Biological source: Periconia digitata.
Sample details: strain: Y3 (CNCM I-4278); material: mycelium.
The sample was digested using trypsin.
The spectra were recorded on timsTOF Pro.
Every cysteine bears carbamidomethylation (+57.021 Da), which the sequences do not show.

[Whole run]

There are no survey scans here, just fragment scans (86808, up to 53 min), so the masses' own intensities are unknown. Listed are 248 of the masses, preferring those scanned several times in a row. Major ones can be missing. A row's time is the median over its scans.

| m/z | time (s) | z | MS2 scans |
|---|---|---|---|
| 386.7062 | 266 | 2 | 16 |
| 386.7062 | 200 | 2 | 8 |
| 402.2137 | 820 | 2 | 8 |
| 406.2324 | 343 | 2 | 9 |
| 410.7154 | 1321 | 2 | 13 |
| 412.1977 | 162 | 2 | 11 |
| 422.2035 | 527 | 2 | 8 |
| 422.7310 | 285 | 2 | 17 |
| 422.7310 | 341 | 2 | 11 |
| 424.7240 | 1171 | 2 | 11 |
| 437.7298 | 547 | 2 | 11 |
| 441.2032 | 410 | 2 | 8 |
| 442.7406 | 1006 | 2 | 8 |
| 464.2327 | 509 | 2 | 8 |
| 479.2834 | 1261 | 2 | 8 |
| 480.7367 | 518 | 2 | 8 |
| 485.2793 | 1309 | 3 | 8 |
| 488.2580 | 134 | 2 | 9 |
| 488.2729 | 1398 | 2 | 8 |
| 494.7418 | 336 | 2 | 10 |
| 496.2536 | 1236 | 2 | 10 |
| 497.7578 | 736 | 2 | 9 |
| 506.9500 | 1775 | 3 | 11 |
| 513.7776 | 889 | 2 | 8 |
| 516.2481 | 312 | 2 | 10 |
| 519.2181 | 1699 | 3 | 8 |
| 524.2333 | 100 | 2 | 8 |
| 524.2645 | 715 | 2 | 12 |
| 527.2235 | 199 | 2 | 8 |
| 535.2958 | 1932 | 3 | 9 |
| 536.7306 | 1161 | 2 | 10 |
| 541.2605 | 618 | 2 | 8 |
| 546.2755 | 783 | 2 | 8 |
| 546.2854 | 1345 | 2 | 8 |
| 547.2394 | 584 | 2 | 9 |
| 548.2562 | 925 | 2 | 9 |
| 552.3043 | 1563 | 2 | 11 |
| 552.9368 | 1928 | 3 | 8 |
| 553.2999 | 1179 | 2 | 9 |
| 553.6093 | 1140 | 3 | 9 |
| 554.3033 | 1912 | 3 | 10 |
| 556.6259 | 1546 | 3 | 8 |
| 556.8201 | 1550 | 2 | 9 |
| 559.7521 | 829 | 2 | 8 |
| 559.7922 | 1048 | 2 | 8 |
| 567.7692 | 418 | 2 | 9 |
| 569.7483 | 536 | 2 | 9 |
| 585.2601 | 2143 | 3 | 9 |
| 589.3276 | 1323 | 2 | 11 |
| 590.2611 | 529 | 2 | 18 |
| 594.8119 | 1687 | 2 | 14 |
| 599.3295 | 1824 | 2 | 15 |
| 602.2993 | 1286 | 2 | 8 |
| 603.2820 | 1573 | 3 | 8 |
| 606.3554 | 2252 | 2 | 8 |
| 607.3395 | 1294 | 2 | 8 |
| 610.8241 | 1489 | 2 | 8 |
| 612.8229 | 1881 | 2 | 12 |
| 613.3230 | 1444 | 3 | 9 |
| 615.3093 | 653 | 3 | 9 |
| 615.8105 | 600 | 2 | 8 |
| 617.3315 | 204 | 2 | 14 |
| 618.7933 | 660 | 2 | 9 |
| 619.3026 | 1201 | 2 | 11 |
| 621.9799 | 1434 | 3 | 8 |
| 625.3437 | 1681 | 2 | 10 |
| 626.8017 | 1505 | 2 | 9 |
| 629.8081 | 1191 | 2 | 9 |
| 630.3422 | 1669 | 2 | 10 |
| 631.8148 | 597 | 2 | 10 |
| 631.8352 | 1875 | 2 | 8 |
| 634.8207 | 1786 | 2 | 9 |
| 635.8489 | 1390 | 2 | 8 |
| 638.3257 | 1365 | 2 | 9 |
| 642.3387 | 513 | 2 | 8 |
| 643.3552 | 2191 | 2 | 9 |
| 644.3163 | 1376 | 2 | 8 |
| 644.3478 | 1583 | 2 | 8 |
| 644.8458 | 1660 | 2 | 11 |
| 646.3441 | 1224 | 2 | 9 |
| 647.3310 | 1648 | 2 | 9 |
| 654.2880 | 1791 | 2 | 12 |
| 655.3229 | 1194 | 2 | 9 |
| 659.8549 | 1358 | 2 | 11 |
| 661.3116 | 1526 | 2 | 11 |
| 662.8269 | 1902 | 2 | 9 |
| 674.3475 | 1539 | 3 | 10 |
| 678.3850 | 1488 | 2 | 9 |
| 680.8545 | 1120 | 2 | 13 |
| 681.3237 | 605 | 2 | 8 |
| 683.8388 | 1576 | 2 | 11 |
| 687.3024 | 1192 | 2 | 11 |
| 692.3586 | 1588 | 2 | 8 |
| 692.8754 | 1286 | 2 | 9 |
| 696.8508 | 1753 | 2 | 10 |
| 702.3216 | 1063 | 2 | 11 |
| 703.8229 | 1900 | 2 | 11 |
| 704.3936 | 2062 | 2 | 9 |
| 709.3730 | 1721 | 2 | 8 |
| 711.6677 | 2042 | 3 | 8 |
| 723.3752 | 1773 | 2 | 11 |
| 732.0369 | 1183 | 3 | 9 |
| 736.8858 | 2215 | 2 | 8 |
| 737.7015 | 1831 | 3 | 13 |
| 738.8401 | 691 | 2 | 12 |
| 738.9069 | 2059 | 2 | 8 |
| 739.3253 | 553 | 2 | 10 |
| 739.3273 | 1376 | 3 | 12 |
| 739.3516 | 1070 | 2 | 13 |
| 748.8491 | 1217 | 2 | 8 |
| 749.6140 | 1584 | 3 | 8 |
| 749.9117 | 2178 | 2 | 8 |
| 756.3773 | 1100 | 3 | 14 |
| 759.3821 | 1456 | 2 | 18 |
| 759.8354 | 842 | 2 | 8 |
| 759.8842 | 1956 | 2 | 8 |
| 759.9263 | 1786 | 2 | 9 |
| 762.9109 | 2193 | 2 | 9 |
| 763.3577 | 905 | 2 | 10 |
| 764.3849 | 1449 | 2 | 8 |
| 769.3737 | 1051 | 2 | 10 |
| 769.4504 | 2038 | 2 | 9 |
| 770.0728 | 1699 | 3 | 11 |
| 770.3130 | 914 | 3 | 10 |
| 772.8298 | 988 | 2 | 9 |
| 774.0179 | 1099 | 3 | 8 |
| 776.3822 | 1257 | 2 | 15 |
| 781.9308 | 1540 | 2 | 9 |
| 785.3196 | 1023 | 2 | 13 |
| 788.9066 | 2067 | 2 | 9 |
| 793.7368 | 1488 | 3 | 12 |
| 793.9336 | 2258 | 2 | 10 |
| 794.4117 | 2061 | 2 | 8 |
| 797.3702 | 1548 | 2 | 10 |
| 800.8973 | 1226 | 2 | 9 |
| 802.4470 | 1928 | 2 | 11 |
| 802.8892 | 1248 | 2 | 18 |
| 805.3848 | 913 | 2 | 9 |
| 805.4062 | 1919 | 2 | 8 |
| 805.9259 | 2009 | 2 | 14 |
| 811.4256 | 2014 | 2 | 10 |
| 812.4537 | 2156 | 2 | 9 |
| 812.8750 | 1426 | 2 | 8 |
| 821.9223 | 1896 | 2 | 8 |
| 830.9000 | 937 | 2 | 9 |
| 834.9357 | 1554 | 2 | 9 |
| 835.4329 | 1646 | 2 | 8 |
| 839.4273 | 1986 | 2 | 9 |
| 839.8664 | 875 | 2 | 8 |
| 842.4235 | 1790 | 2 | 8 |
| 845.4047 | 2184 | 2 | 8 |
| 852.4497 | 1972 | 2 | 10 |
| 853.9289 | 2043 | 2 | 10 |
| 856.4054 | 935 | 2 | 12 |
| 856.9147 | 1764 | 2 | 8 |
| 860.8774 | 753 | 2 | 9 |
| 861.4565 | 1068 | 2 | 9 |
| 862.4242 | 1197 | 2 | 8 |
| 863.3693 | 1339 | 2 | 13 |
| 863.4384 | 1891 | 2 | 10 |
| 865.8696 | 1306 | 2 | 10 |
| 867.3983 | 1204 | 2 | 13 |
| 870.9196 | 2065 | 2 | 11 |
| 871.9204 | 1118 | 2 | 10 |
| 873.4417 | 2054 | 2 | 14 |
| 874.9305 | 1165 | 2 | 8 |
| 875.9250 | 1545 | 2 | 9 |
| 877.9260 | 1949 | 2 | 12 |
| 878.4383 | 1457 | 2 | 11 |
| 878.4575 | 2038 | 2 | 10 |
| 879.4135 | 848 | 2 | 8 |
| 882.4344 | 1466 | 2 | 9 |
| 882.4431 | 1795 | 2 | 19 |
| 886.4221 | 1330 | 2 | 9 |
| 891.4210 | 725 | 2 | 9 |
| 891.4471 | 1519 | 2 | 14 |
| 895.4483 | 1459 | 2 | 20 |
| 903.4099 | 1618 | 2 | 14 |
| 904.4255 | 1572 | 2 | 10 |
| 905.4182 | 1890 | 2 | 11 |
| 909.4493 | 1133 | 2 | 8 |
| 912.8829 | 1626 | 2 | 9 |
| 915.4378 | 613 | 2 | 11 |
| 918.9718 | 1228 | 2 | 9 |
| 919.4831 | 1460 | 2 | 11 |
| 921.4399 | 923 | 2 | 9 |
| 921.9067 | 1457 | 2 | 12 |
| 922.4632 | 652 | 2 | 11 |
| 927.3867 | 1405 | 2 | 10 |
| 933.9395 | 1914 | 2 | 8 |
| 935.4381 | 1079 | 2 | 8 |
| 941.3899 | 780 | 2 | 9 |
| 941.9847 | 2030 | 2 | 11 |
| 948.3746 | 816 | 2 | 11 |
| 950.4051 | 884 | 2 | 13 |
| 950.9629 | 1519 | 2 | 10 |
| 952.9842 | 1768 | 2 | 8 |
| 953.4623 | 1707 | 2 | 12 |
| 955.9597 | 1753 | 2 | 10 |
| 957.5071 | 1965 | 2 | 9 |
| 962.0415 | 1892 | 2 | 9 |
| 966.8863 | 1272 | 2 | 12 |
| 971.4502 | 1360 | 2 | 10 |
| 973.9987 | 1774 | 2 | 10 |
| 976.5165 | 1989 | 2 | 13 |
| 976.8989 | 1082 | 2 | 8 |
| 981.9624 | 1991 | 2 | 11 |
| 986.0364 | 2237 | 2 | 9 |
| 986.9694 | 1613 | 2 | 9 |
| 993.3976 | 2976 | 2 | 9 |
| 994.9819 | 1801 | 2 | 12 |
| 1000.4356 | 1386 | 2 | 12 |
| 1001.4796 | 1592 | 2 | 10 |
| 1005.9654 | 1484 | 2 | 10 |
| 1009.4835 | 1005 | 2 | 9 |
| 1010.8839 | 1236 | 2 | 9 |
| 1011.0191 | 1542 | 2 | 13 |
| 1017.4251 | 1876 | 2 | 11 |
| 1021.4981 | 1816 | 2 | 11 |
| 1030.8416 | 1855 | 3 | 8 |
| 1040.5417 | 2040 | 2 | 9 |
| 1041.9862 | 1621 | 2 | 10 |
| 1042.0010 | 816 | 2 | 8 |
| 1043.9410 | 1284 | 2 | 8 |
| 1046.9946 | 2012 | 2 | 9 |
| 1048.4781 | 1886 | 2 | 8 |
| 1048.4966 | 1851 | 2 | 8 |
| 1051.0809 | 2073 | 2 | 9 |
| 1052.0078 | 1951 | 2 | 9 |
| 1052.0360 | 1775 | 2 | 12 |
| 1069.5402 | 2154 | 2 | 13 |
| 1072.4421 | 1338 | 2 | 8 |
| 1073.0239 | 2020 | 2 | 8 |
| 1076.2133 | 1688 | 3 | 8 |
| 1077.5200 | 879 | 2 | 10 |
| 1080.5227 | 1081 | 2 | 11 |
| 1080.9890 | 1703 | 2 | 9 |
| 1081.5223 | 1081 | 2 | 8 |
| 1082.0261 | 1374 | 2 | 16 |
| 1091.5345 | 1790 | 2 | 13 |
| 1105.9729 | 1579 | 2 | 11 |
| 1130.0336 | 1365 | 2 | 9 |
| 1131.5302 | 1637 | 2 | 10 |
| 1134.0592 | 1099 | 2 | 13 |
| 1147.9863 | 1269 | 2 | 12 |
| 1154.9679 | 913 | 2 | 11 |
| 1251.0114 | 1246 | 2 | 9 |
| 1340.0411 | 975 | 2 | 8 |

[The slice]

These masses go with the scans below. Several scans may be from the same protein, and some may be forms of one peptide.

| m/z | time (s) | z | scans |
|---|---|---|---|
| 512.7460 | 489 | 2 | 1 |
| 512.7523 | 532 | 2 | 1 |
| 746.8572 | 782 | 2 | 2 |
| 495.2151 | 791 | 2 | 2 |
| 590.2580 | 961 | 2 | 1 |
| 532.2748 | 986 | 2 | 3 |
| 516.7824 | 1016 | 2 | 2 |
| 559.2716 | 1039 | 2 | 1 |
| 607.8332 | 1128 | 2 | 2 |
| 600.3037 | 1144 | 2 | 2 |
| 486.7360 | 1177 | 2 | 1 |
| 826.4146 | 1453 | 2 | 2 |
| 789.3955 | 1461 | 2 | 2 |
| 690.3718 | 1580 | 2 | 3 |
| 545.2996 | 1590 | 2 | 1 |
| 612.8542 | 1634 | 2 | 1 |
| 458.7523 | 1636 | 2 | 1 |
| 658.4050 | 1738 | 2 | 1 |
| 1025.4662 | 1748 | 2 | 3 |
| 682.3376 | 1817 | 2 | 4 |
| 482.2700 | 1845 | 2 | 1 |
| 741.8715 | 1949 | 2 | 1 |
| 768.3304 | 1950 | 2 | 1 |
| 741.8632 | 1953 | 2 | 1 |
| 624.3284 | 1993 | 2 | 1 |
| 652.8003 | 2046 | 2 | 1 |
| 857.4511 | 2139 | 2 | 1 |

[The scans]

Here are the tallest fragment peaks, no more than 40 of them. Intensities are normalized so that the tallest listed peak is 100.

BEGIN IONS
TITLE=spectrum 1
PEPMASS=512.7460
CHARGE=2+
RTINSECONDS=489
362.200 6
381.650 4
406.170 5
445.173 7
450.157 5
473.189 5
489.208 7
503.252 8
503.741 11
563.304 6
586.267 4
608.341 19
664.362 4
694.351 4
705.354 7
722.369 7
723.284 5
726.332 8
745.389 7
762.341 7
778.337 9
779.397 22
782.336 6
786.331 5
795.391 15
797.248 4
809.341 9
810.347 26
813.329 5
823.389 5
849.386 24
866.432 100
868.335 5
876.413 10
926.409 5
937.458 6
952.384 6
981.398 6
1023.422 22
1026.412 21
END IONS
Peak annotations: 362.200 -> y3+ | 608.341 -> y5+ | 722.369 -> y6+ | 779.397 -> y7+ | 866.432 -> y8+ | 937.458 -> y9+ | 705.354 -> y6-NH3+ | 849.386 -> y8-NH3+ | 503.741 -> precursor-H2O++ | 406.170 -> int. SGNF
Proposed peptides:
1) SASGNFVTNK [fairly confident]
Source protein: PX domain-containing protein (PDIGIT_LOCUS7442, A0A9W4XMY0)

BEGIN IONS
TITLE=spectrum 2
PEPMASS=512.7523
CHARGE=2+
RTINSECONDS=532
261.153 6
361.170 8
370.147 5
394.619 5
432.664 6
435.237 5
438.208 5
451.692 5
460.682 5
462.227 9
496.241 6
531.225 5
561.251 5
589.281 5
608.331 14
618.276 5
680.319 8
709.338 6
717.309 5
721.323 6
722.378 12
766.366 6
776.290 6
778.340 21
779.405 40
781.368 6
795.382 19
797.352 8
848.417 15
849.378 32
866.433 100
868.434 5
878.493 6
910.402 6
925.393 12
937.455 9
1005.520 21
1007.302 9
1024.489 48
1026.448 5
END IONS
The same precursor as scan 1. Recurring here: scan 1's y5+, y6+, y7+, y8+ and y9+.
Peak annotations: 261.153 -> y2+ | 608.331 -> y5+ | 722.378 -> y6+ | 779.405 -> y7+ | 866.433 -> y8+ | 937.455 -> y9+ | 848.417 -> y8-H2O+
Proposed peptides:
1) SASGNFVTNK [confident]
Source protein: PX domain-containing protein (PDIGIT_LOCUS7442, A0A9W4XMY0)

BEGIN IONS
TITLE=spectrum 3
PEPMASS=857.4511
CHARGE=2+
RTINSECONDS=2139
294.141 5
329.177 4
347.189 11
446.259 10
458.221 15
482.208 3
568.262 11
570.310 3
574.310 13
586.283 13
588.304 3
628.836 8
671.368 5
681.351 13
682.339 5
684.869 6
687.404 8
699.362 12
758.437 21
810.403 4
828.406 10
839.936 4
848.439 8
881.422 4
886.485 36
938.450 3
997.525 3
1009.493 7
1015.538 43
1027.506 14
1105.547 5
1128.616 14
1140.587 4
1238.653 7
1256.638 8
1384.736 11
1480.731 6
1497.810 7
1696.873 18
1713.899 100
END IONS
Peak annotations: 347.189 -> y3+ | 446.259 -> y4+ | 574.310 -> y5+ | 687.404 -> y6+ | 758.437 -> y7+ | 886.485 -> y8+ | 1015.538 -> y9+ | 1128.616 -> y10+ | 628.836 -> y11++ | 1384.736 -> y12+ | 1497.810 -> y13+ | 458.221 -> b4+ | 586.283 -> b5+ | 699.362 -> b6+ | 828.406 -> b7+ | 1027.506 -> b9+ | 1140.587 -> b10+ | 329.177 -> y3-H2O+ | 997.525 -> y9-H2O+ | 1238.653 -> y11-H2O+ | 568.262 -> b5-H2O+ | 681.351 -> b6-H2O+ | 682.339 -> b6-NH3+ | 810.403 -> b7-H2O+ | 938.450 -> b8-H2O+ | 1009.493 -> b9-H2O+ | 671.368 -> a6+ | 848.439 -> precursor-H2O++ | 1713.899 -> precursor+
Proposed peptides:
1) ESLQQLEQALQVAEK [confident]
Source protein: PX domain-containing protein (PDIGIT_LOCUS7442, A0A9W4XMY0)

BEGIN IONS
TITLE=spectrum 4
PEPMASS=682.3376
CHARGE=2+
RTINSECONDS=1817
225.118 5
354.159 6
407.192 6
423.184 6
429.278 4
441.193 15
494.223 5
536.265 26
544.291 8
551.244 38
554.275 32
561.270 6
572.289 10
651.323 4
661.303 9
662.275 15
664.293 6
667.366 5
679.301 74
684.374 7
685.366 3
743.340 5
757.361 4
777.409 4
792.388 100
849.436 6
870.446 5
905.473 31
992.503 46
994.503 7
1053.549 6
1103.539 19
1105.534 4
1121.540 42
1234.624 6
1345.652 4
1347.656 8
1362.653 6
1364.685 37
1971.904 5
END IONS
Peak annotations: 407.192 -> y3+ | 494.223 -> y4+ | 551.244 -> y5+ | 679.301 -> y6+ | 792.388 -> y7+ | 905.473 -> y8+ | 992.503 -> y9+ | 1121.540 -> y10+ | 561.270 -> y10++ | 1234.624 -> y11+ | 572.289 -> b5+ | 685.366 -> b6+ | 870.446 -> b8+ | 661.303 -> y6-H2O+ | 662.275 -> y6-NH3+ | 1103.539 -> y10-H2O+ | 225.118 -> b2-H2O+ | 354.159 -> b3-H2O+ | 441.193 -> b4-H2O+ | 554.275 -> b5-H2O+ | 667.366 -> b6-H2O+ | 544.291 -> a5+
Proposed peptides:
1) ELESLLQGSMEK [confident]
Source protein: PX domain-containing protein (PDIGIT_LOCUS7442, A0A9W4XMY0)

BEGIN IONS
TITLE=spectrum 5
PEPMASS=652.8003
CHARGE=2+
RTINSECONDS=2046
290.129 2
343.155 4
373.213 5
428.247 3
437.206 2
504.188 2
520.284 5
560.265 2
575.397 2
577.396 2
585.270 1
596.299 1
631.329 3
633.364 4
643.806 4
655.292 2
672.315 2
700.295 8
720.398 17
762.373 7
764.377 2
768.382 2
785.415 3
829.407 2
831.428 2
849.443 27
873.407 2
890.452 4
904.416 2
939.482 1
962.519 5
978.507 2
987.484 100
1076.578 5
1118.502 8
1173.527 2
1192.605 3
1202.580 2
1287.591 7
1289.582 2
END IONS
Peak annotations: 631.329 -> y5+ | 762.373 -> y6+ | 890.452 -> y7+ | 987.484 -> y8+ | 873.407 -> y7-NH3+ | 437.206 -> y7-NH3++ | 290.129 -> a2+ | 643.806 -> precursor-H2O++ | 585.270 -> int. PQMDI | 700.295 -> int. PQMDID
Proposed peptides:
1) WMPQMDIDIR [doubtful]
Source protein: Vacuolar transporter chaperone complex subunit 4 (PDIGIT_LOCUS8350, A0A9W4XRW0), if the peptide is right

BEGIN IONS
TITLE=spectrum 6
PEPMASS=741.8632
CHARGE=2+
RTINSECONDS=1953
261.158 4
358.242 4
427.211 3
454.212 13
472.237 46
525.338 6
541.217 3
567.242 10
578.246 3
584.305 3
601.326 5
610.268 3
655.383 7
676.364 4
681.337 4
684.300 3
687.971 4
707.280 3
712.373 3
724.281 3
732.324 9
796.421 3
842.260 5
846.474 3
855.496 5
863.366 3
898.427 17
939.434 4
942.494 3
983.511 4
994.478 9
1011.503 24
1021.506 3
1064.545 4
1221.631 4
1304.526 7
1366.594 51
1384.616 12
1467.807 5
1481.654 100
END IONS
Peak annotations: 472.237 -> y4+ | 584.305 -> b6+ | 712.373 -> b7+ | 898.427 -> b9+ | 1011.503 -> b10+ | 1221.631 -> b12+ | 994.478 -> b10-NH3+ | 983.511 -> a10+
Proposed peptides:
1) VEAGNIQADIPIDQ [fairly confident]
Source protein: PX domain-containing protein (PDIGIT_LOCUS7442, A0A9W4XMY0)

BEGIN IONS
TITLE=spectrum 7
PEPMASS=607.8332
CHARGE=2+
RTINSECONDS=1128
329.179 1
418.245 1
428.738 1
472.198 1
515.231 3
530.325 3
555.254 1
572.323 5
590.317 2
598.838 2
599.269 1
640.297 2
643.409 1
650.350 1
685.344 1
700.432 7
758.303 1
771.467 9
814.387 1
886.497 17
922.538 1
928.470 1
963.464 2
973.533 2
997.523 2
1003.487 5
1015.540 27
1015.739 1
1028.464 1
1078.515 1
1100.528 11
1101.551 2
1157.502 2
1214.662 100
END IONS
Peak annotations: 530.325 -> y4+ | 643.409 -> y5+ | 700.432 -> y6+ | 771.467 -> y7+ | 886.497 -> y8+ | 1015.540 -> y9+ | 572.323 -> y10++ | 329.179 -> b3+ | 685.344 -> b7+ | 997.523 -> y9-H2O+ | 598.838 -> precursor-H2O++ | 1214.662 -> precursor+
Proposed peptides:
1) AKEDAGIIELR [confident]
Source protein: PX domain-containing protein (PDIGIT_LOCUS7442, A0A9W4XMY0)

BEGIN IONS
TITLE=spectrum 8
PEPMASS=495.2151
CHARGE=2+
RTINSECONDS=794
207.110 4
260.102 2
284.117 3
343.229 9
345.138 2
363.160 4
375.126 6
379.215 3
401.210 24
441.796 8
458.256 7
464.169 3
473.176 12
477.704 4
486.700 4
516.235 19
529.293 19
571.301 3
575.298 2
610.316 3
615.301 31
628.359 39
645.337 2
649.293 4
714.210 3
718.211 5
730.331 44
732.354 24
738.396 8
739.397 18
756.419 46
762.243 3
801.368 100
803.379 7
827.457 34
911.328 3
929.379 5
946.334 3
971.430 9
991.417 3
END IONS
Peak annotations: 401.210 -> y3+ | 516.235 -> y4+ | 615.301 -> y5+ | 730.331 -> y6+ | 801.368 -> y7+ | 260.102 -> b3+ | 375.126 -> b4+ | 486.700 -> precursor-NH3++
Proposed peptides:
1) GMADVDPER [confident]
Source protein: PX domain-containing protein (PDIGIT_LOCUS7442, A0A9W4XMY0)

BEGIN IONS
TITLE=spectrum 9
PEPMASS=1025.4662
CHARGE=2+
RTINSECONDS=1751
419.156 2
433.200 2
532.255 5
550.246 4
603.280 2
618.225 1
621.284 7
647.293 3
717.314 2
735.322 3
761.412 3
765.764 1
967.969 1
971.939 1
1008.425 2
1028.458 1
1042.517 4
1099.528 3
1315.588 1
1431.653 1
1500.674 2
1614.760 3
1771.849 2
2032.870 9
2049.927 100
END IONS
Peak annotations: 433.200 -> y3+ | 647.293 -> y5+ | 1042.517 -> y9+ | 1099.528 -> y10+ | 1315.588 -> y12+ | 1500.674 -> y14+ | 1771.849 -> y17+ | 967.969 -> y18++ | 550.246 -> b5+ | 621.284 -> b6+ | 735.322 -> b7+ | 1008.425 -> b10+ | 419.156 -> b4-H2O+ | 603.280 -> b6-H2O+ | 717.314 -> b7-H2O+ | 2049.927 -> precursor+
Proposed peptides:
1) DYGTIANSEGPNALDVEER [confident]
Source protein: Vacuolar transporter chaperone complex subunit 4 (PDIGIT_LOCUS8350, A0A9W4XRW0)

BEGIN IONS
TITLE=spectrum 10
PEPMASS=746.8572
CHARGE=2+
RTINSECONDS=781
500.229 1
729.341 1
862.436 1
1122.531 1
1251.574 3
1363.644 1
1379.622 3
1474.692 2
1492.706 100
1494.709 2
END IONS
Peak annotations: 862.436 -> y7+ | 1122.531 -> y9+ | 1251.574 -> y10+ | 1379.622 -> y11+ | 500.229 -> b4+ | 1492.706 -> precursor+
Proposed peptides:
1) IQEEMTKDELEK [fairly confident]
Source protein: PX domain-containing protein (PDIGIT_LOCUS7442, A0A9W4XMY0)

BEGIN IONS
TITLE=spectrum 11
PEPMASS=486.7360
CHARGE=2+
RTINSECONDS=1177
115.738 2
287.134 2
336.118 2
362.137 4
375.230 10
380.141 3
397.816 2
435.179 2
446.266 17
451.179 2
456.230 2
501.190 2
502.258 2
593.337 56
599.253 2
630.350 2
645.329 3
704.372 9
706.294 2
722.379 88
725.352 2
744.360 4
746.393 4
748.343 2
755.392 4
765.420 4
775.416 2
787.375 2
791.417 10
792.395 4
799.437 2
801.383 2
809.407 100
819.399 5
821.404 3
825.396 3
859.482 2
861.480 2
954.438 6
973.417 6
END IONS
Peak annotations: 375.230 -> y3+ | 446.266 -> y4+ | 593.337 -> y5+ | 722.379 -> y6+ | 809.407 -> y7+ | 380.141 -> b3+ | 704.372 -> y6-H2O+ | 792.395 -> y7-NH3+ | 362.137 -> b3-H2O+
Proposed peptides:
1) YSEFASLR [confident]
Source protein: PX domain-containing protein (PDIGIT_LOCUS7442, A0A9W4XMY0)

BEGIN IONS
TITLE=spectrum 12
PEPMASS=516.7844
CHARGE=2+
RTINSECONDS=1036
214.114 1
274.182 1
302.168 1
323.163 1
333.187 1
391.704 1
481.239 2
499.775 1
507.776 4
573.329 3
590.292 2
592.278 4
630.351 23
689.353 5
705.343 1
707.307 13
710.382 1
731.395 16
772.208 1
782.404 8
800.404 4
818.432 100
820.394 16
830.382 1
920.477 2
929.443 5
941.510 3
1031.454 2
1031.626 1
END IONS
Peak annotations: 274.182 -> y2+ | 573.329 -> y5+ | 731.395 -> y7+ | 818.432 -> y8+ | 302.168 -> b3+ | 630.351 -> b7+ | 800.404 -> y8-H2O+ | 507.776 -> precursor-H2O++
Proposed peptides:
1) TISTGGIEVR [confident]
Source protein: PX domain-containing protein (PDIGIT_LOCUS7442, A0A9W4XMY0)

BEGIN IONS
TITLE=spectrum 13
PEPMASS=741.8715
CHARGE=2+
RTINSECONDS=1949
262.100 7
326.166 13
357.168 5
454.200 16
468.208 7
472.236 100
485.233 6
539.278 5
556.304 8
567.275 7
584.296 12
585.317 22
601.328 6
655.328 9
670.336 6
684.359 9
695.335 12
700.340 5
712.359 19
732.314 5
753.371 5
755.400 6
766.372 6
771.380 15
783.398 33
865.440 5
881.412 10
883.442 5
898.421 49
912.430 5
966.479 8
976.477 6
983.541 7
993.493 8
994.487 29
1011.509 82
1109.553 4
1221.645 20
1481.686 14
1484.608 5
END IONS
Same precursor as scan 6 and at about the same time. Shared peaks include scan 6's b6+, b7+, b9+, b10+, b12+ and y4+.
Peak annotations: 262.100 -> y2+ | 472.236 -> y4+ | 585.317 -> y5+ | 700.340 -> y6+ | 771.380 -> y7+ | 357.168 -> b4+ | 584.296 -> b6+ | 712.359 -> b7+ | 783.398 -> b8+ | 898.421 -> b9+ | 1011.509 -> b10+ | 1221.645 -> b12+ | 753.371 -> y7-H2O+ | 1109.553 -> y10-NH3+ | 454.200 -> b5-NH3+ | 567.275 -> b6-NH3+ | 695.335 -> b7-NH3+ | 766.372 -> b8-NH3+ | 881.412 -> b9-NH3+ | 993.493 -> b10-H2O+ | 994.487 -> b10-NH3+ | 556.304 -> a6+ | 684.359 -> a7+ | 755.400 -> a8+ | 326.166 -> int. DIP
Proposed peptides:
1) VEAGNIQADIPIDQ [fairly confident]
Source protein: PX domain-containing protein (PDIGIT_LOCUS7442, A0A9W4XMY0)

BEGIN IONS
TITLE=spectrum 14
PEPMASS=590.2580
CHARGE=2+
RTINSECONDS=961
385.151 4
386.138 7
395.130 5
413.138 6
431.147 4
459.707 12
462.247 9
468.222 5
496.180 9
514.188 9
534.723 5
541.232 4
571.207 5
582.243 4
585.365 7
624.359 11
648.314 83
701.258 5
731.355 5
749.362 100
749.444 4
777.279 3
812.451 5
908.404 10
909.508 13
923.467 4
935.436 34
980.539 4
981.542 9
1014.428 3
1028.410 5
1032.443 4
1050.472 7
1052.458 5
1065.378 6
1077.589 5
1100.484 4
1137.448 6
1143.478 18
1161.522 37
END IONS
Peak annotations: 462.247 -> y4+ | 648.314 -> y6+ | 749.362 -> y7+ | 935.436 -> y8+ | 468.222 -> y8++ | 1050.472 -> y9+ | 431.147 -> b3+ | 731.355 -> y7-H2O+ | 459.707 -> y8-NH3++ | 1032.443 -> y9-H2O+ | 413.138 -> b3-H2O+ | 514.188 -> b4-H2O+ | 571.207 -> b5-H2O+
Proposed peptides:
1) EDWTGEESVK [confident]
Source protein: Vacuolar transporter chaperone complex subunit 4 (PDIGIT_LOCUS8350, A0A9W4XRW0)

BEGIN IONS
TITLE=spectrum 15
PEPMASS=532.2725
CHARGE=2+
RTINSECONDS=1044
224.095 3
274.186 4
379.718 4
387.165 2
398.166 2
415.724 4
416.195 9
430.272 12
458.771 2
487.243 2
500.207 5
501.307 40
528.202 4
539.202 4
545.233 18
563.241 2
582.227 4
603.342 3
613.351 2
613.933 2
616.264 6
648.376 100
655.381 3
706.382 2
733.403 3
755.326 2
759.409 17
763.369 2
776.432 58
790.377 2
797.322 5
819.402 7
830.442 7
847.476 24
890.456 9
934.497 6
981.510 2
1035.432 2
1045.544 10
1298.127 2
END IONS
Peak annotations: 274.186 -> y2+ | 430.272 -> y4+ | 501.307 -> y5+ | 648.376 -> y6+ | 776.432 -> y7+ | 847.476 -> y8+ | 934.497 -> y9+ | 563.241 -> b5+ | 790.377 -> b8+ | 759.409 -> y7-NH3+ | 830.442 -> y8-NH3+ | 415.724 -> y8-NH3++ | 398.166 -> b4-H2O+ | 545.233 -> b5-H2O+ | 616.264 -> b6-H2O+
Proposed peptides:
1) ESAQFAGVVR [confident]
Source protein: PX domain-containing protein (PDIGIT_LOCUS7442, A0A9W4XMY0)

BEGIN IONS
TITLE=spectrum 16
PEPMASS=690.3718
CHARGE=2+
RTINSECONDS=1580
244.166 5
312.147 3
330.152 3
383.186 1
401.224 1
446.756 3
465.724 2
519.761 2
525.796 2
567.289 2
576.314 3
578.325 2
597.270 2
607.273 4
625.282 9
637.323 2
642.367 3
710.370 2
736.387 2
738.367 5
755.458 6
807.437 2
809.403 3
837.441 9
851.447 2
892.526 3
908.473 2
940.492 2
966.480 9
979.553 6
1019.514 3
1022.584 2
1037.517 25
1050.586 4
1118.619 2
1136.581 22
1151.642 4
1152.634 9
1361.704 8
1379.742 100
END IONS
Peak annotations: 244.166 -> y2+ | 642.367 -> y6+ | 755.458 -> y7+ | 892.526 -> y8+ | 446.756 -> y8++ | 979.553 -> y9+ | 1050.586 -> y10+ | 525.796 -> y10++ | 1151.642 -> y11+ | 576.314 -> y11++ | 625.282 -> b6+ | 738.367 -> b7+ | 837.441 -> b8+ | 966.480 -> b9+ | 1037.517 -> b10+ | 1136.581 -> b11+ | 312.147 -> b3-H2O+ | 383.186 -> b4-H2O+ | 607.273 -> b6-H2O+ | 1019.514 -> b10-H2O+ | 1379.742 -> precursor+
Proposed peptides:
1) DLTASHIVEAVPK [confident]
Source protein: Vacuolar transporter chaperone complex subunit 4 (PDIGIT_LOCUS8350, A0A9W4XRW0)

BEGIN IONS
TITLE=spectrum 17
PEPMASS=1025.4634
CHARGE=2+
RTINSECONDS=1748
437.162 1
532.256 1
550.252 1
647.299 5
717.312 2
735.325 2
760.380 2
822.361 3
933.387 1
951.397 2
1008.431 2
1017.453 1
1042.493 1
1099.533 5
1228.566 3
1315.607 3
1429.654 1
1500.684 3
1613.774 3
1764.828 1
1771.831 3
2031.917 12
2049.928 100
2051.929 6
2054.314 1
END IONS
The same precursor as scan 9 and at about the same time. Recurring here: that scan's b5+, b7+, b10+, y5+, y10+, y12+, y14+ and y17+.
Peak annotations: 647.299 -> y5+ | 760.380 -> y6+ | 1099.533 -> y10+ | 1228.566 -> y11+ | 1315.607 -> y12+ | 1429.654 -> y13+ | 1500.684 -> y14+ | 1613.774 -> y15+ | 1771.831 -> y17+ | 437.162 -> b4+ | 550.252 -> b5+ | 735.325 -> b7+ | 822.361 -> b8+ | 951.397 -> b9+ | 1008.431 -> b10+ | 717.312 -> b7-H2O+ | 933.387 -> b9-H2O+ | 2049.928 -> precursor+
Proposed peptides:
1) DYGTIANSEGPNALDVEER [confident]
Source protein: Vacuolar transporter chaperone complex subunit 4 (PDIGIT_LOCUS8350, A0A9W4XRW0)

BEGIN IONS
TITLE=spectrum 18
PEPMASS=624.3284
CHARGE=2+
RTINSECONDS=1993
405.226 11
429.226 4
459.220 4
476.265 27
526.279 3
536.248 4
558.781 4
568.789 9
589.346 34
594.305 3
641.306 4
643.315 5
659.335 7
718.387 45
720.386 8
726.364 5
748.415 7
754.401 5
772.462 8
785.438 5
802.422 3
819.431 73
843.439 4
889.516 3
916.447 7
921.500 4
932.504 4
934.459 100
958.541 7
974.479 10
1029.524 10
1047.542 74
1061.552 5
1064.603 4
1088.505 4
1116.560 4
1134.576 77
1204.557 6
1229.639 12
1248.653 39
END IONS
Peak annotations: 405.226 -> y3+ | 476.265 -> y4+ | 589.346 -> y5+ | 718.387 -> y6+ | 819.431 -> y7+ | 934.459 -> y8+ | 1047.542 -> y9+ | 1134.576 -> y10+ | 429.226 -> b4+ | 843.439 -> b8+ | 974.479 -> b9+ | 916.447 -> y8-H2O+ | 459.220 -> y8-NH3++ | 1029.524 -> y9-H2O+ | 1116.560 -> y10-H2O+ | 558.781 -> y10-H2O++ | 641.306 -> b6-H2O+ | 754.401 -> b7-H2O+
Proposed peptides:
1) ISLDTELAMVR [confident]
Source protein: Vacuolar transporter chaperone complex subunit 4 (PDIGIT_LOCUS8350, A0A9W4XRW0)

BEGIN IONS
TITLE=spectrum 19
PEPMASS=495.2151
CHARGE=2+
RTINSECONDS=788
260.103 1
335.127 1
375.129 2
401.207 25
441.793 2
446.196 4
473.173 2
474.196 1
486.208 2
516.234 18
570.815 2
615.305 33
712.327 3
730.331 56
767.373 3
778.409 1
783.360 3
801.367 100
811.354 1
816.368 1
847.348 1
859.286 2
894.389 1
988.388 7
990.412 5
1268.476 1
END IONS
The same precursor as scan 8 and at about the same time. The peaks in common include scan 8's b3+, b4+, y3+, y4+, y5+, y6+ and y7+.
Peak annotations: 401.207 -> y3+ | 516.234 -> y4+ | 615.305 -> y5+ | 730.331 -> y6+ | 801.367 -> y7+ | 260.103 -> b3+ | 375.129 -> b4+ | 474.196 -> b5+ | 712.327 -> y6-H2O+ | 783.360 -> y7-H2O+ | 486.208 -> precursor-H2O++
Proposed peptides:
1) GMADVDPER [confident]
Source protein: PX domain-containing protein (PDIGIT_LOCUS7442, A0A9W4XMY0)

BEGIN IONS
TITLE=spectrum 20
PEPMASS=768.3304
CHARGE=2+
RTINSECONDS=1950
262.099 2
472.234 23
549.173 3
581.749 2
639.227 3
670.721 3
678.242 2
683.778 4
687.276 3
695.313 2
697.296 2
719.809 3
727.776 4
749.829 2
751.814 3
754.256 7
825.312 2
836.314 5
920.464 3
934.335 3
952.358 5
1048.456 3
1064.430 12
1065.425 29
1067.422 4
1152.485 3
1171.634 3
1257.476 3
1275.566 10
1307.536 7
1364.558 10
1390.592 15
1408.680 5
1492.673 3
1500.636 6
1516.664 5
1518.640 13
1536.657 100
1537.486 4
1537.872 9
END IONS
Peak annotations: 262.099 -> y2+ | 472.234 -> y4+ | 952.358 -> y8+ | 1065.425 -> y9+ | 1307.536 -> y12+ | 1064.430 -> b10+ | 934.335 -> y8-H2O+
Proposed peptides:
1) VEAGNIQADIPIDQ plus an iron(III) ion in place of three protons (+52.911 Da), site not determined [tentative]
Source protein: PX domain-containing protein (PDIGIT_LOCUS7442, A0A9W4XMY0), if the peptide is right

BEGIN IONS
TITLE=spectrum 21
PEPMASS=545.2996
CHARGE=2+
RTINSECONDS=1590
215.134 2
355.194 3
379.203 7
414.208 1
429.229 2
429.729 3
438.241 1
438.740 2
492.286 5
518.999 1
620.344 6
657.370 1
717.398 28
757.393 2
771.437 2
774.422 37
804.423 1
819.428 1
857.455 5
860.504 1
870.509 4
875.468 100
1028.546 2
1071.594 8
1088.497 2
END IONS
Peak annotations: 379.203 -> y3+ | 492.286 -> y4+ | 620.344 -> y5+ | 717.398 -> y6+ | 774.422 -> y7+ | 875.468 -> y8+ | 438.241 -> y8++ | 215.134 -> b2+ | 757.393 -> y7-NH3+ | 857.455 -> y8-H2O+ | 429.229 -> y8-H2O++ | 429.729 -> y8-NH3++ | 355.194 -> b4-H2O+
Proposed peptides:
1) TITGPQIFGR [confident]
Source protein: PX domain-containing protein (PDIGIT_LOCUS7442, A0A9W4XMY0)

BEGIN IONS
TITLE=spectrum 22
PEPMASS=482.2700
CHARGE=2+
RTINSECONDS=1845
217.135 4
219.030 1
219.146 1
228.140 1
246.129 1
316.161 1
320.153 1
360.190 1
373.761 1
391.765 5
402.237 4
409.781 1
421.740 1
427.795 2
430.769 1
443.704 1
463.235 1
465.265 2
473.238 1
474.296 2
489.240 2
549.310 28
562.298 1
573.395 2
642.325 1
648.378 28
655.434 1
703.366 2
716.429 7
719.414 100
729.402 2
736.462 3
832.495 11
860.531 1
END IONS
Peak annotations: 549.310 -> y4+ | 648.378 -> y5+ | 719.414 -> y6+ | 832.495 -> y7+ | 562.298 -> b5+ | 217.135 -> a2+
Proposed peptides:
1) MLAVFLNR [confident]
Source protein: PX domain-containing protein (PDIGIT_LOCUS7442, A0A9W4XMY0)

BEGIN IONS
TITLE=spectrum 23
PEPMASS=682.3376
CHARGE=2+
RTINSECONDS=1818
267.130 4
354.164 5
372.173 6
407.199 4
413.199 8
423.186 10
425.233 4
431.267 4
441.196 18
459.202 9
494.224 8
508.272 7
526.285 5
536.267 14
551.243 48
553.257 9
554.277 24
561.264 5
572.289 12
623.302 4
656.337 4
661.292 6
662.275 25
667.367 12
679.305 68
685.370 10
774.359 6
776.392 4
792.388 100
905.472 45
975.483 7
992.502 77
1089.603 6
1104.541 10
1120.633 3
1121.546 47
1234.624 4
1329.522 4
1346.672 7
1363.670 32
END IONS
Same precursor as scan 4 and at about the same time. Shared peaks include that scan's y4+, y5+, y6+, y7+, y8+, y9+, y10+ and y11+.
Peak annotations: 407.199 -> y3+ | 494.224 -> y4+ | 551.243 -> y5+ | 679.305 -> y6+ | 792.388 -> y7+ | 905.472 -> y8+ | 992.502 -> y9+ | 1121.546 -> y10+ | 1234.624 -> y11+ | 372.173 -> b3+ | 459.202 -> b4+ | 572.289 -> b5+ | 685.370 -> b6+ | 661.292 -> y6-H2O+ | 662.275 -> y6-NH3+ | 975.483 -> y9-NH3+ | 354.164 -> b3-H2O+ | 441.196 -> b4-H2O+ | 554.277 -> b5-H2O+ | 667.367 -> b6-H2O+ | 1363.670 -> precursor+
Proposed peptides:
1) ELESLLQGSMEK [confident]
Source protein: PX domain-containing protein (PDIGIT_LOCUS7442, A0A9W4XMY0)

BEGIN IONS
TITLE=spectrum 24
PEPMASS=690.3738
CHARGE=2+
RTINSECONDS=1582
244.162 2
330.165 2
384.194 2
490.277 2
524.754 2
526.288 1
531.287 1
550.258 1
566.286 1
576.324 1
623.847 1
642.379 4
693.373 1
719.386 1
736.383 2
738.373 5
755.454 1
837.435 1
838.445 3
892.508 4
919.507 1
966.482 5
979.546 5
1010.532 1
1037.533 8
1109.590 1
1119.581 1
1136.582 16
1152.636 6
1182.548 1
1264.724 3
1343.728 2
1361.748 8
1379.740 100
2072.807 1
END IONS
The same precursor as scan 16 and at about the same time. The peaks in common include that scan's b10+, b11+, y2+, y6+, y7+, y8+, y9+ and y11++.
Peak annotations: 244.162 -> y2+ | 642.379 -> y6+ | 755.454 -> y7+ | 892.508 -> y8+ | 979.546 -> y9+ | 490.277 -> y9++ | 576.324 -> y11++ | 1264.724 -> y12+ | 330.165 -> b3+ | 738.373 -> b7+ | 837.435 -> b8+ | 966.482 -> b9+ | 1037.533 -> b10+ | 1136.582 -> b11+ | 526.288 -> y5-NH3+ | 623.847 -> y12-H2O++ | 1379.740 -> precursor+
Proposed peptides:
1) DLTASHIVEAVPK [confident]
Source protein: Vacuolar transporter chaperone complex subunit 4 (PDIGIT_LOCUS8350, A0A9W4XRW0)

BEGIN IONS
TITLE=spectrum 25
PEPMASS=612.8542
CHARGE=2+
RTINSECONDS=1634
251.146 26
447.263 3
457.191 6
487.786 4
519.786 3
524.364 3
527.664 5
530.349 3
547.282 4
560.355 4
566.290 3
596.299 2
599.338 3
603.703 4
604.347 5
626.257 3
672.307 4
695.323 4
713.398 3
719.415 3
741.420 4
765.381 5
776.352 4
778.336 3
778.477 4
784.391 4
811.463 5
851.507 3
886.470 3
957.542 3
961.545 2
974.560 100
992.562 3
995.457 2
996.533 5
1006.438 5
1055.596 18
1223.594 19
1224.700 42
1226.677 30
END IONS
Peak annotations: 566.290 -> y5+ | 974.560 -> y9+ | 487.786 -> y9++ | 251.146 -> b2+ | 447.263 -> b4+ | 560.355 -> b5+ | 957.542 -> y9-NH3+ | 604.347 -> precursor-NH3++ | 1224.700 -> precursor+
Proposed peptides:
1) HLPVLVFNASK [fairly confident]
Source protein: Vacuolar transporter chaperone complex subunit 4 (PDIGIT_LOCUS8350, A0A9W4XRW0)

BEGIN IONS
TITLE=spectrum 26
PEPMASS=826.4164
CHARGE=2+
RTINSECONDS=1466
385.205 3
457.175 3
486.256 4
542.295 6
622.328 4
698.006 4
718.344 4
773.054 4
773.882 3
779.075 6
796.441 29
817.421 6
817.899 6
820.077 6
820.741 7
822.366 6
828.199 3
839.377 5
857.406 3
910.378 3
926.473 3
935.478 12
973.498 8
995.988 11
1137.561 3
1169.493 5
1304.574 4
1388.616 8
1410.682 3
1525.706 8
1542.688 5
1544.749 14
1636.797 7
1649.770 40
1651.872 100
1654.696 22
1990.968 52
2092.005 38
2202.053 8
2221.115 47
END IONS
Peak annotations: 796.441 -> y6+ | 542.295 -> b5+ | 839.377 -> b8-NH3+ | 817.421 -> precursor-H2O++
Proposed peptides:
1) LQTQAGQEPPQWIR [tentative]
2) PNFSLPVMSSNFRR [doubtful]
Different peptides fit this precursor.
Source protein: Vacuolar transporter chaperone complex subunit 4 (PDIGIT_LOCUS8350, A0A9W4XRW0), if the peptide is right

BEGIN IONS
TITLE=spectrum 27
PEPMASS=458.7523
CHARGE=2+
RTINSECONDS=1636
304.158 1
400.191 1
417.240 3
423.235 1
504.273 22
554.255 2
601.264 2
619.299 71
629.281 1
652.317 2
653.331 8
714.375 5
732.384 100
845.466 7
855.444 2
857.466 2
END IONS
Peak annotations: 304.158 -> y2+ | 417.240 -> y3+ | 504.273 -> y4+ | 619.299 -> y5+ | 732.384 -> y6+ | 845.466 -> y7+ | 423.235 -> y7++ | 714.375 -> y6-H2O+
Proposed peptides:
1) ALLDSLER [confident]
Source protein: PX domain-containing protein (PDIGIT_LOCUS7442, A0A9W4XMY0)

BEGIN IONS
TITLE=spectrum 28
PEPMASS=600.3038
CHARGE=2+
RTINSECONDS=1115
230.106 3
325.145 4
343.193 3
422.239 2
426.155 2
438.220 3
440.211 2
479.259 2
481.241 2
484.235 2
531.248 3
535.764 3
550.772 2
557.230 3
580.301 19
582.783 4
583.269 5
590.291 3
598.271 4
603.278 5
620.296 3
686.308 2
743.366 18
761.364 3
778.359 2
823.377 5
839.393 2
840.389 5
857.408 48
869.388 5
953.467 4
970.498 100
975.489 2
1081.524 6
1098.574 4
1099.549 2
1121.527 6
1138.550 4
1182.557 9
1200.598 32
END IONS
Peak annotations: 422.239 -> y3+ | 479.259 -> y4+ | 580.301 -> y5+ | 743.366 -> y6+ | 857.408 -> y7+ | 970.498 -> y8+ | 1098.574 -> y9+ | 343.193 -> b3+ | 620.296 -> b5+ | 778.359 -> b7+ | 839.393 -> y7-H2O+ | 840.389 -> y7-NH3+ | 953.467 -> y8-NH3+ | 1081.524 -> y9-NH3+ | 440.211 -> b4-NH3+ | 603.278 -> b5-NH3+
Proposed peptides:
1) TQLNYTGFQK [confident]
Source protein: Vacuolar transporter chaperone complex subunit 4 (PDIGIT_LOCUS8350, A0A9W4XRW0)

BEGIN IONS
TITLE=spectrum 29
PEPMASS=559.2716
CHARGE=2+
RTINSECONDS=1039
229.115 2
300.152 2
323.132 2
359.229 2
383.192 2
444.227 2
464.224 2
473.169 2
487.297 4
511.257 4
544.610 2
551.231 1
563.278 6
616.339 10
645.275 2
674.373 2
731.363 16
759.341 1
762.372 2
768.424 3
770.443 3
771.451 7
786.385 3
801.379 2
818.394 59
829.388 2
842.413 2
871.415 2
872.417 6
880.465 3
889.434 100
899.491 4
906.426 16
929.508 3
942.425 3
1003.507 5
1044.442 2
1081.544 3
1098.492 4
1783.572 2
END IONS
Peak annotations: 487.297 -> y4+ | 616.339 -> y5+ | 731.363 -> y6+ | 818.394 -> y7+ | 889.434 -> y8+ | 229.115 -> b2+ | 300.152 -> b3+ | 801.379 -> y7-NH3+ | 871.415 -> y8-H2O+ | 872.417 -> y8-NH3+
Proposed peptides:
1) DIASDEQLAR [confident]
Source protein: Vacuolar transporter chaperone complex subunit 4 (PDIGIT_LOCUS8350, A0A9W4XRW0)

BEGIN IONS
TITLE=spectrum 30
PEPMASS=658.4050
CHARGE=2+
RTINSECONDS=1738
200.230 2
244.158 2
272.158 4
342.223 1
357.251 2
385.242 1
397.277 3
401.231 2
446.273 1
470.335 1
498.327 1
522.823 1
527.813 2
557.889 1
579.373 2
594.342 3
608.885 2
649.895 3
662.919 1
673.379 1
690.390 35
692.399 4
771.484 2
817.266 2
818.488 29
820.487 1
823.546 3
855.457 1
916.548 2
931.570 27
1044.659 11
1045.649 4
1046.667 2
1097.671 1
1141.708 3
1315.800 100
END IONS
Peak annotations: 690.390 -> y6+ | 818.488 -> y7+ | 931.570 -> y8+ | 1044.659 -> y9+ | 522.823 -> y9++ | 579.373 -> y10++ | 272.158 -> b3+ | 385.242 -> b4+ | 498.327 -> b5+ | 1141.708 -> b11+ | 401.231 -> y7-NH3++ | 357.251 -> a4+ | 470.335 -> a5+ | 649.895 -> precursor-NH3++ | 1315.800 -> precursor+ | 397.277 -> int. GLIL
Proposed peptides:
1) TGLILKPVFATR [confident]
Source protein: Vacuolar transporter chaperone complex subunit 4 (PDIGIT_LOCUS8350, A0A9W4XRW0)

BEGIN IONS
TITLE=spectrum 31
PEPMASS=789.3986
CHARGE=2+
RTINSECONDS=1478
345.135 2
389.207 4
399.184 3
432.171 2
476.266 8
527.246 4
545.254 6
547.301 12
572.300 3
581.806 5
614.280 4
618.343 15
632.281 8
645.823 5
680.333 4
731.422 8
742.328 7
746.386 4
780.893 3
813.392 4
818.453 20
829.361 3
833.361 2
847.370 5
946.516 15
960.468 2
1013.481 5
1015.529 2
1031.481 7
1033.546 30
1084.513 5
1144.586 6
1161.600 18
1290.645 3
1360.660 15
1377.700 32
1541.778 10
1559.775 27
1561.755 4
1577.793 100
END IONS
Peak annotations: 476.266 -> y4+ | 547.301 -> y5+ | 618.343 -> y6+ | 731.422 -> y7+ | 818.453 -> y8+ | 946.516 -> y9+ | 1033.546 -> y10+ | 1161.600 -> y11+ | 1290.645 -> y12+ | 645.823 -> y12++ | 1377.700 -> y13+ | 545.254 -> b5+ | 632.281 -> b6+ | 847.370 -> b8+ | 960.468 -> b9+ | 1031.481 -> b10+ | 1015.529 -> y10-H2O+ | 1144.586 -> y11-NH3+ | 572.300 -> y11-H2O++ | 1360.660 -> y13-NH3+ | 680.333 -> y13-H2O++ | 399.184 -> b4-H2O+ | 527.246 -> b5-H2O+ | 614.280 -> b6-H2O+ | 742.328 -> b7-H2O+ | 829.361 -> b8-H2O+ | 1013.481 -> b10-H2O+ | 1084.513 -> b11-H2O+ | 780.893 -> precursor-NH3++ | 1577.793 -> precursor+ | 345.135 -> int. SEQ | 432.171 -> int. SEQS
Proposed peptides:
1) SLSEQSQSLAASIEK [confident]
Source protein: PX domain-containing protein (PDIGIT_LOCUS7442, A0A9W4XMY0)

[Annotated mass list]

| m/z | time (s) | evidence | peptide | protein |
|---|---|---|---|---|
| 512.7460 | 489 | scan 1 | SASGNFVTNK | PX domain-containing protein (A0A9W4XMY0) |
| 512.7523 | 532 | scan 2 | SASGNFVTNK | PX domain-containing protein (A0A9W4XMY0) |
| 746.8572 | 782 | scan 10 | IQEEMTKDELEK | PX domain-containing protein (A0A9W4XMY0) |
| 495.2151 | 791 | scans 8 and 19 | GMADVDPER | PX domain-containing protein (A0A9W4XMY0) |
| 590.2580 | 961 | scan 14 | EDWTGEESVK | Vacuolar transporter chaperone complex subunit 4 (A0A9W4XRW0) |
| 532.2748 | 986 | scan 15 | ESAQFAGVVR | PX domain-containing protein (A0A9W4XMY0) |
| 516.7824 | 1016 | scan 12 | TISTGGIEVR | PX domain-containing protein (A0A9W4XMY0) |
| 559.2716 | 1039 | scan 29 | DIASDEQLAR | Vacuolar transporter chaperone complex subunit 4 (A0A9W4XRW0) |
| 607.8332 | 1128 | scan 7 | AKEDAGIIELR | PX domain-containing protein (A0A9W4XMY0) |
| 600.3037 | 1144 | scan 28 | TQLNYTGFQK | Vacuolar transporter chaperone complex subunit 4 (A0A9W4XRW0) |
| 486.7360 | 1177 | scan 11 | YSEFASLR | PX domain-containing protein (A0A9W4XMY0) |
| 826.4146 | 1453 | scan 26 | LQTQAGQEPPQWIR (only a guess) | Vacuolar transporter chaperone complex subunit 4 (A0A9W4XRW0), if the peptide is right |
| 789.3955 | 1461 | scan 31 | SLSEQSQSLAASIEK | PX domain-containing protein (A0A9W4XMY0) |
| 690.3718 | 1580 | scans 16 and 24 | DLTASHIVEAVPK | Vacuolar transporter chaperone complex subunit 4 (A0A9W4XRW0) |
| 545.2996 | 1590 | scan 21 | TITGPQIFGR | PX domain-containing protein (A0A9W4XMY0) |
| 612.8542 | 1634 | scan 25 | HLPVLVFNASK | Vacuolar transporter chaperone complex subunit 4 (A0A9W4XRW0) |
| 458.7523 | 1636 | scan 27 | ALLDSLER | PX domain-containing protein (A0A9W4XMY0) |
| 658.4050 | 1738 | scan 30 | TGLILKPVFATR | Vacuolar transporter chaperone complex subunit 4 (A0A9W4XRW0) |
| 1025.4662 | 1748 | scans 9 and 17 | DYGTIANSEGPNALDVEER | Vacuolar transporter chaperone complex subunit 4 (A0A9W4XRW0) |
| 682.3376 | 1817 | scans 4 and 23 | ELESLLQGSMEK | PX domain-containing protein (A0A9W4XMY0) |
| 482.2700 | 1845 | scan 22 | MLAVFLNR | PX domain-containing protein (A0A9W4XMY0) |
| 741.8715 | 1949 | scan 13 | VEAGNIQADIPIDQ | PX domain-containing protein (A0A9W4XMY0) |
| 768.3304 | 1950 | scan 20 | VEAGNIQADIPIDQ + an iron(III) ion in place of three protons (+52.911 Da) (site open) (only a guess) | PX domain-containing protein (A0A9W4XMY0), if the peptide is right |
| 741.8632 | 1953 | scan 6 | VEAGNIQADIPIDQ | PX domain-containing protein (A0A9W4XMY0) |
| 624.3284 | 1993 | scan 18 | ISLDTELAMVR | Vacuolar transporter chaperone complex subunit 4 (A0A9W4XRW0) |
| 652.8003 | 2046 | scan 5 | WMPQMDIDIR (only a guess) | Vacuolar transporter chaperone complex subunit 4 (A0A9W4XRW0), if the peptide is right |
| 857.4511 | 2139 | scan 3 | ESLQQLEQALQVAEK | PX domain-containing protein (A0A9W4XMY0) |

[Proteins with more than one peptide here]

- Scans 1, 2, 3, 4, 6, 7, 8, 10, 11, 12, 13, 15, 19, 21, 22, 23, 27 and 31: 14 peptides of PX domain-containing protein (PDIGIT_LOCUS7442, A0A9W4XMY0). These scans cover residues 132-141, 144-151, 182-192, 195-202, 296-305, 331-342, 369-383, 412-421, 432-443, 446-453, 533-542, 553-561, 572-586 and 637-650 of its 650 residues. Scan 20 may belong here too.
- Scans 9, 14, 16, 17, 18, 24, 25, 28, 29 and 30: 8 peptides of Vacuolar transporter chaperone complex subunit 4 (PDIGIT_LOCUS8350, A0A9W4XRW0). These scans cover residues 119-128, 137-148, 217-227, 285-294, 331-340, 374-384, 443-455 and 553-571 of its 790 residues. Scans 5 and 26 may belong here too.